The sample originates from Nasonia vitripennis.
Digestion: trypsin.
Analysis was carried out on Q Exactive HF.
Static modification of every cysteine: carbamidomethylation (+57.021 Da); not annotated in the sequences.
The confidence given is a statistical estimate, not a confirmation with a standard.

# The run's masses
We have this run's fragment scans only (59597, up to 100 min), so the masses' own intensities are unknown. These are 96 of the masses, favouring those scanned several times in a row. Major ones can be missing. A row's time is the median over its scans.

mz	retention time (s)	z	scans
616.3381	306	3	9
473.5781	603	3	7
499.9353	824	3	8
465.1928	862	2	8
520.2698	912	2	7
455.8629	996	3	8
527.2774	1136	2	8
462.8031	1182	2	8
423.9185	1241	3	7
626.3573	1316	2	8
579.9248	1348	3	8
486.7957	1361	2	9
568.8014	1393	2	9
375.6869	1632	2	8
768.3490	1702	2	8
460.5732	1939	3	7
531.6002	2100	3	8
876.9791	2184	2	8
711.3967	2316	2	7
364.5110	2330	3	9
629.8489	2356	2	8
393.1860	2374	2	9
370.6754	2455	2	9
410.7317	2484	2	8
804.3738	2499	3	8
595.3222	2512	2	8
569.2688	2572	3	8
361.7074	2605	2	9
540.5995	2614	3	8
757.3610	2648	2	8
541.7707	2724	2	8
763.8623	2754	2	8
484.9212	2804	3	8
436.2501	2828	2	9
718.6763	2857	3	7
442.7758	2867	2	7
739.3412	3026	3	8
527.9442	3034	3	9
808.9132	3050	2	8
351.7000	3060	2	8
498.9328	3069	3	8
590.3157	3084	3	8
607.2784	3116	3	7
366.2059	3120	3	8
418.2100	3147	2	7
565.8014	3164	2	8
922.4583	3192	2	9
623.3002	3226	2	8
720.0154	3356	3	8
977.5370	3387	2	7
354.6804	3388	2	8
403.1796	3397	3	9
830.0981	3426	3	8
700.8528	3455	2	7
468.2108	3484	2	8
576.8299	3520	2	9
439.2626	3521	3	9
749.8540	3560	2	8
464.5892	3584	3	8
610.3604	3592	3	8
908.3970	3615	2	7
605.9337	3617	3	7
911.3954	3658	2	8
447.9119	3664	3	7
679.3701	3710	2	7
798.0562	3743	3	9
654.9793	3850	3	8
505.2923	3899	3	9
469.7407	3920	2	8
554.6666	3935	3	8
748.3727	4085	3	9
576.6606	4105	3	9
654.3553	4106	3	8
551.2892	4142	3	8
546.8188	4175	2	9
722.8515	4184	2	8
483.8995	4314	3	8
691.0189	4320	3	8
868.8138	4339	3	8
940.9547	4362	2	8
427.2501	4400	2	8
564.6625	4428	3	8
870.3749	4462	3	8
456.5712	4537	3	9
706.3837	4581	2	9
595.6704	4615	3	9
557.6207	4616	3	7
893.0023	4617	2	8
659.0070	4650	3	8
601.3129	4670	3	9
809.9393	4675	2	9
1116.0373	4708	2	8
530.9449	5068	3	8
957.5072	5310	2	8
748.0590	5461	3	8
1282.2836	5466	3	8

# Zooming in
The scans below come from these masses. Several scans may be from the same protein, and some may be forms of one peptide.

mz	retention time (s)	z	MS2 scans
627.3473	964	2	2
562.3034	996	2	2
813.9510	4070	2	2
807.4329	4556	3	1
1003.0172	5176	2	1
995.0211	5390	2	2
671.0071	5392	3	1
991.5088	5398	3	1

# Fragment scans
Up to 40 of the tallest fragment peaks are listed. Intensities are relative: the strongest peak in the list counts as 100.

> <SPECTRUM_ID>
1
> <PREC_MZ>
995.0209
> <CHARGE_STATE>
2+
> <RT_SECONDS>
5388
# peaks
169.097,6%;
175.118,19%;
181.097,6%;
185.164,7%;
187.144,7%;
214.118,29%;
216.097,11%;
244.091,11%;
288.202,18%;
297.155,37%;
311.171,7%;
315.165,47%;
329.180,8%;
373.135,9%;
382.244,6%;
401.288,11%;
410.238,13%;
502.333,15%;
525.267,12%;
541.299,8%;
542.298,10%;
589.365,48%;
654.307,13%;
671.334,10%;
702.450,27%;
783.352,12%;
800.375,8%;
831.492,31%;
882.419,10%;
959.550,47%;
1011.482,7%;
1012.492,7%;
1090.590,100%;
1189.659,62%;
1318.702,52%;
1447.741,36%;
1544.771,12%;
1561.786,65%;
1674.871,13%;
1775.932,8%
Peptide: VNTLNEEVMQEISTILR
Probability correct: 0.99
Source protein: Trifunctional enzyme subunit alpha, mitochondrial (A0A7M7GF85)
Fragment matches: y1+ at 175.118; b2+ at 214.118; int NT at 216.097; int NE at 244.091; y2+ at 288.202; b3-H2O+ at 297.155; int NTL-H2O at 311.171; b3+ at 315.165; int NTL at 329.180; int NEE at 373.135; y3+ at 401.288; b4-H2O+ at 410.238; y4+ at 502.333; b5-NH3+ at 525.267; b5+ at 542.298; y5+ at 589.365; b6-NH3+ at 654.307; b6+ at 671.334; y6+ at 702.450; b7-NH3+ at 783.352; b7+ at 800.375; y7+ at 831.492; b8-NH3+ at 882.419; y8+ at 959.550; y9+ at 1090.590; y10+ at 1189.659; y11+ at 1318.702; y12+ at 1447.741; y13-NH3+ at 1544.771; y13+ at 1561.786; y14+ at 1674.871; y15+ at 1775.932

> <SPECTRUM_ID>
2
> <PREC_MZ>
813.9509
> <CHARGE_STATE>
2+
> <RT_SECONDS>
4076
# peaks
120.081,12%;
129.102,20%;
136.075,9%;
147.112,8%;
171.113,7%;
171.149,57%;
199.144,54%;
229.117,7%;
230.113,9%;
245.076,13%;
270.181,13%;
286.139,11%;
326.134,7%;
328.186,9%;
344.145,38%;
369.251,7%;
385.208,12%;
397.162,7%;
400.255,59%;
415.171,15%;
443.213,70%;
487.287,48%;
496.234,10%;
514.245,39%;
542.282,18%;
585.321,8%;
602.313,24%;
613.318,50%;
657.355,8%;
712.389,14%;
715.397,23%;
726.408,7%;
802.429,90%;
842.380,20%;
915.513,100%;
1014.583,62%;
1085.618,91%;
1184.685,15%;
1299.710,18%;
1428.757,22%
Peptide: VVEDVAVISIDSPGVK
Probability correct: 0.99
Source protein: Trifunctional enzyme subunit alpha, mitochondrial (A0A7M7GF85)
Fragment matches: y1-H2O+ at 129.102; y1+ at 147.112; int VA at 171.113; a2+ at 171.149; b2+ at 199.144; int VE at 229.117; int ED at 245.076; int VAV at 270.181; int DVA at 286.139; int VED-H2O at 326.134; b3+ at 328.186; int VED at 344.145; int DVAV at 385.208; y4+ at 400.255; b4+ at 443.213; y5+ at 487.287; b5+ at 542.282; a6+ at 585.321; y6+ at 602.313; b6+ at 613.318; b7+ at 712.389; y7+ at 715.397; y8+ at 802.429; y9+ at 915.513; y10+ at 1014.583; y11+ at 1085.618; y12+ at 1184.685; y13+ at 1299.710; y14+ at 1428.757

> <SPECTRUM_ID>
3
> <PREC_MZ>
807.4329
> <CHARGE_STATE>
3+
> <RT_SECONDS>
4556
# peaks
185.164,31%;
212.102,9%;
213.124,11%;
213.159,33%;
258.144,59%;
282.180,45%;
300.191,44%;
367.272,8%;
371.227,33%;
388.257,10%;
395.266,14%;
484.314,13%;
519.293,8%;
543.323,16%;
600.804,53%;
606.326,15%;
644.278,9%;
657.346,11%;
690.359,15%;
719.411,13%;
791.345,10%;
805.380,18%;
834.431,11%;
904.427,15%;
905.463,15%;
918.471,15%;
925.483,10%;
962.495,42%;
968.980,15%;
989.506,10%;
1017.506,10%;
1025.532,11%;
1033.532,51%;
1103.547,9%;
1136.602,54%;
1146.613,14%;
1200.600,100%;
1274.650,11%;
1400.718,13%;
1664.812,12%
Peptide: SAVLISGKPNCFIAGADISMLQK
Probability correct: 0.90
Source protein: Trifunctional enzyme subunit alpha, mitochondrial (A0A7M7GF85)
Fragment matches: b3+ at 258.144; b4+ at 371.227; y3+ at 388.257; b5+ at 484.314; y4+ at 519.293; y5+ at 606.326; y6+ at 719.411; y7+ at 834.431; y8+ at 905.463; y9+ at 962.495; y18++ at 968.980; y19++ at 1025.532; y10+ at 1033.532; y11+ at 1146.613; b12+ at 1274.650; y15+ at 1664.812
Likely co-fragmented peptide: LVSLPNALDM(ox)PLTGR (2+, m/z 806.94): b2+ at 213.159; b3+ at 300.191; y5+ at 543.323; y6+ at 690.359; y7+ at 805.380; y8+ at 918.471; y9+ at 989.506; y10+ at 1103.547; y11+ at 1200.600; y13+ at 1400.718

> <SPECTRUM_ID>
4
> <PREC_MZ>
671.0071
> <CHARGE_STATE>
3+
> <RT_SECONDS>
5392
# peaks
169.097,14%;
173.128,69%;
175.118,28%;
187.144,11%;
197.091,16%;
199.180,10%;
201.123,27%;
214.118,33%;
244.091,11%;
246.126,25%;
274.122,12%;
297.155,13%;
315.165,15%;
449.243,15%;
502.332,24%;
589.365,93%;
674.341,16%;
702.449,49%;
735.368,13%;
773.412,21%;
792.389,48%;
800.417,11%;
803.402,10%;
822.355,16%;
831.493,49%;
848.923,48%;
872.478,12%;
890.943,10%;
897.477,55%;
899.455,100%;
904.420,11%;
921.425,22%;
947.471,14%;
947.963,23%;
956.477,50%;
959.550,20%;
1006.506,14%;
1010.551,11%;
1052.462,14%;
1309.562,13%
Relative to scan 1, the neutral mass is about 21.97 Da heavier. Shared peaks include scan 1's b2+, b3+, y1+, y4+, y5+, y6+, y7+ and y8+. Shifted by that mass: scan 1's b7+ to 822.355.
Peptide: VNTLNEEVMQEISTILR plus a sodium ion in place of a proton (+21.982 Da), site not determined
Probability correct: 0.90
Source protein: Trifunctional enzyme subunit alpha, mitochondrial (A0A7M7GF85)
Fragment matches: int IS-CO at 173.128; y1+ at 175.118; b2-NH3+ at 197.091; int IS at 201.123; b2+ at 214.118; b3-H2O+ at 297.155; b3+ at 315.165; y4+ at 502.332; y5+ at 589.365; y6+ at 702.449; y12++ at 735.368; y13++ at 792.389; b7+ at 822.355; y7+ at 831.493; y14++ at 848.923; y15-NH3++ at 890.943; y15++ at 899.455; b8+ at 921.425; y16-H2O++ at 947.471; y16-NH3++ at 947.963; y16++ at 956.477; y8+ at 959.550; b9+ at 1052.462; b11+ at 1309.562

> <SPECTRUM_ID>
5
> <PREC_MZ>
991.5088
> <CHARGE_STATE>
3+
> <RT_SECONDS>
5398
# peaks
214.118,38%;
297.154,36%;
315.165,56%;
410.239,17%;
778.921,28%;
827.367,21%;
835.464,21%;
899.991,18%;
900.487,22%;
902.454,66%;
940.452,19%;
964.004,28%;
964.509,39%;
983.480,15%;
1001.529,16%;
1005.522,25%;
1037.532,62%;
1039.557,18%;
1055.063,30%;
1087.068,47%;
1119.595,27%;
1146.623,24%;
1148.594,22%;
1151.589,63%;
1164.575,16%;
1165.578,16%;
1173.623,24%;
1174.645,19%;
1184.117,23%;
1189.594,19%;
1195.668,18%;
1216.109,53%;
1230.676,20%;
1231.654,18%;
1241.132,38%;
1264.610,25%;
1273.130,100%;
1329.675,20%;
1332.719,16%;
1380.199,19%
Relative to scan 4, this peptide measures about 961.51 Da heavier. The peaks in common include that scan's b2+ and b3+. Moved by the same mass, divided by the ion's charge: that scan's y12++ to 1216.109 (y21++ here), y13++ to 1273.130 (y22++ here), y14++ to 1329.675 (y23++ here), y15++ to 1380.199 (y24++ here).
Peptide: VNTLNEEVM(ox)QEISTILRDVESNPAVR
Probability correct: 0.90
Source protein: Trifunctional enzyme subunit alpha, mitochondrial (A0A7M7GF85)
Fragment matches: b2+ at 214.118; b3-H2O+ at 297.154; b3+ at 315.165; b4-H2O+ at 410.239; y14++ at 778.921; y15++ at 835.464; y16++ at 899.991; y16++ isotope at 900.487; y17++ at 964.004; y17++ isotope at 964.509; y18++ at 1037.532; y19-CH4SO++ at 1055.063; y19++ at 1087.068; y20-CH4SO++ at 1119.595; y20++ at 1151.589; b20++ at 1165.578; y21-CH4SO++ at 1184.117; y21++ at 1216.109; y22-CH4SO++ at 1241.132; y22-NH3++ at 1264.610; y22++ at 1273.130; y23++ at 1329.675; y24++ at 1380.199

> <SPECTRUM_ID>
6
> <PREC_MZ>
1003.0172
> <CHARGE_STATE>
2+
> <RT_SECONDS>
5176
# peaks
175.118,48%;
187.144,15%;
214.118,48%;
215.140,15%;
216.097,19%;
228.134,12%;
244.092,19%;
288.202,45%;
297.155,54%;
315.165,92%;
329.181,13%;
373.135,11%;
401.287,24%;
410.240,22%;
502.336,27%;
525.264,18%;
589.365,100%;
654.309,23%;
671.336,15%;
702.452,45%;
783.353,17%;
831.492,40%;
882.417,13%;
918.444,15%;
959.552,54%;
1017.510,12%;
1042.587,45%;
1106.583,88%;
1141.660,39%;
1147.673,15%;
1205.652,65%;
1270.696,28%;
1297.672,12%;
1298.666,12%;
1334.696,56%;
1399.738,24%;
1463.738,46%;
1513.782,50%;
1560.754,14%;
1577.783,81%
Against scan 1, the neutral mass is about 15.99 Da heavier. The peaks in common include that scan's y1+, y2+, y3+, y4+, y5+, y6+, y7+ and y8+. Shifted by that mass: that scan's y9+ to 1106.583, y10+ to 1205.652, y11+ to 1334.696, y12+ to 1463.738, y13+ to 1577.783.
Peptide: VNTLNEEVM(ox)QEISTILR
Probability correct: 0.99
Source protein: Trifunctional enzyme subunit alpha, mitochondrial (A0A7M7GF85)
Fragment matches: y1+ at 175.118; int TL-CO at 187.144; b2+ at 214.118; int TL at 215.140; int NT at 216.097; int LN at 228.134; int NE at 244.092; y2+ at 288.202; b3-H2O+ at 297.155; b3+ at 315.165; int NTL at 329.181; int NEE at 373.135; y3+ at 401.287; b4-H2O+ at 410.240; y4+ at 502.336; b5-NH3+ at 525.264; y5+ at 589.365; b6-NH3+ at 654.309; b6+ at 671.336; y6+ at 702.452; b7-NH3+ at 783.353; y7+ at 831.492; b8-NH3+ at 882.417; y8+ at 959.552; y9-CH4SO+ at 1042.587; y9+ at 1106.583; y10-CH4SO+ at 1141.660; y10+ at 1205.652; y11-CH4SO+ at 1270.696; y11+ at 1334.696; y12-CH4SO+ at 1399.738; y12+ at 1463.738; y13-CH4SO+ at 1513.782; y13-NH3+ at 1560.754; y13+ at 1577.783

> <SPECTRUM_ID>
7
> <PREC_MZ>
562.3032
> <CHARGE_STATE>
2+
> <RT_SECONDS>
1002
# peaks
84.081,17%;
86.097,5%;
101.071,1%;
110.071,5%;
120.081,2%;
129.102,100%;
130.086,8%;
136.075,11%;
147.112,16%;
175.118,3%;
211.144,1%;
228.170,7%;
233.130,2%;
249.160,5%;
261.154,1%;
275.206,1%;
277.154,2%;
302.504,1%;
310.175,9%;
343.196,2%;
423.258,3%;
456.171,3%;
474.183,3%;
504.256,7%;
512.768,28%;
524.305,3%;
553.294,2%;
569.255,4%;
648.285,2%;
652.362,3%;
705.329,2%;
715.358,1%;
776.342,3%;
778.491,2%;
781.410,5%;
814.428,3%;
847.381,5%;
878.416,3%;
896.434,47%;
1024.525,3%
Peptide: VKDEQTLYK
Probability correct: 0.99
Source protein: Trifunctional enzyme subunit alpha, mitochondrial (A0A7M7GF85)
Fragment matches: imm. K-NH3 at 84.081; imm. L/I at 86.097; imm. Q at 101.071; y1-H2O+ at 129.102; y1-NH3+ at 130.086; imm. Y at 136.075; y1+ at 147.112; b2-NH3+ at 211.144; b2+ at 228.170; int LY-CO at 249.160; int LY at 277.154; y2+ at 310.175; b3+ at 343.196; y3+ at 423.258; int DEQT at 474.183; y8-NH3++ at 504.256; y8++ at 512.768; y4+ at 524.305; parent-H2O++ at 553.294; y5+ at 652.362; y6+ at 781.410; b7+ at 814.428; y7-H2O+ at 878.416; y7+ at 896.434; y8+ at 1024.525

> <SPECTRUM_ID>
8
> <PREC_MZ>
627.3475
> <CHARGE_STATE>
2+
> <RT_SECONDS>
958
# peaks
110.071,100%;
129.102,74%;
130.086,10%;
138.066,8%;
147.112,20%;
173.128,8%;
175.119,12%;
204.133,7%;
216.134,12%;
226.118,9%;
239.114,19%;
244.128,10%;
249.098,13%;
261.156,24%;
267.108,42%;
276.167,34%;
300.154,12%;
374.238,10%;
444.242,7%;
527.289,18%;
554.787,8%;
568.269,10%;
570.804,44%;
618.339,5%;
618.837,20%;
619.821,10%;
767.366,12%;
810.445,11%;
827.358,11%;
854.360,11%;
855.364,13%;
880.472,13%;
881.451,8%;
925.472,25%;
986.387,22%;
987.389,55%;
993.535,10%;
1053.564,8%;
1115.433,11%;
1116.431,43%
Peptide: ISKDGHEILNK
Probability correct: 0.99
Source protein: Trifunctional enzyme subunit alpha, mitochondrial (A0A7M7GF85)
Fragment matches: imm. H at 110.071; y1-H2O+ at 129.102; y1-NH3+ at 130.086; y1+ at 147.112; a2+ at 173.128; int SK at 216.134; int HE-CO at 239.114; y2-NH3+ at 244.128; int HE-H2O at 249.098; y2+ at 261.156; int HE at 267.108; y3+ at 374.238; b4+ at 444.242; y9++ at 527.289; y10++ at 570.804; parent-H2O++ at 618.339; parent-NH3++ at 618.837; b7+ at 767.366; y7+ at 810.445; y8+ at 925.472; b9+ at 993.535; y9+ at 1053.564

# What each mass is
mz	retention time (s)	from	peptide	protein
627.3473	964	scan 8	ISKDGHEILNK	Trifunctional enzyme subunit alpha, mitochondrial (A0A7M7GF85)
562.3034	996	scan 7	VKDEQTLYK	Trifunctional enzyme subunit alpha, mitochondrial (A0A7M7GF85)
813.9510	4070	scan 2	VVEDVAVISIDSPGVK	Trifunctional enzyme subunit alpha, mitochondrial (A0A7M7GF85)
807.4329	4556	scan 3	SAVLISGKPNCFIAGADISMLQK	Trifunctional enzyme subunit alpha, mitochondrial (A0A7M7GF85)
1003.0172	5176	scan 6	VNTLNEEVM(ox)QEISTILR	Trifunctional enzyme subunit alpha, mitochondrial (A0A7M7GF85)
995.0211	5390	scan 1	VNTLNEEVMQEISTILR	Trifunctional enzyme subunit alpha, mitochondrial (A0A7M7GF85)
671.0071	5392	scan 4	VNTLNEEVMQEISTILR with a sodium ion in place of a proton (+21.982 Da); the site is not settled	Trifunctional enzyme subunit alpha, mitochondrial (A0A7M7GF85)
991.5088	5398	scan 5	VNTLNEEVM(ox)QEISTILRDVESNPAVR	Trifunctional enzyme subunit alpha, mitochondrial (A0A7M7GF85)

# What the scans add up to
- Scans 1, 2, 3, 4, 5, 6, 7 and 8: 6 peptides of Trifunctional enzyme subunit alpha, mitochondrial (A0A7M7GF85). These scans cover residues 46-130 of its 765 residues.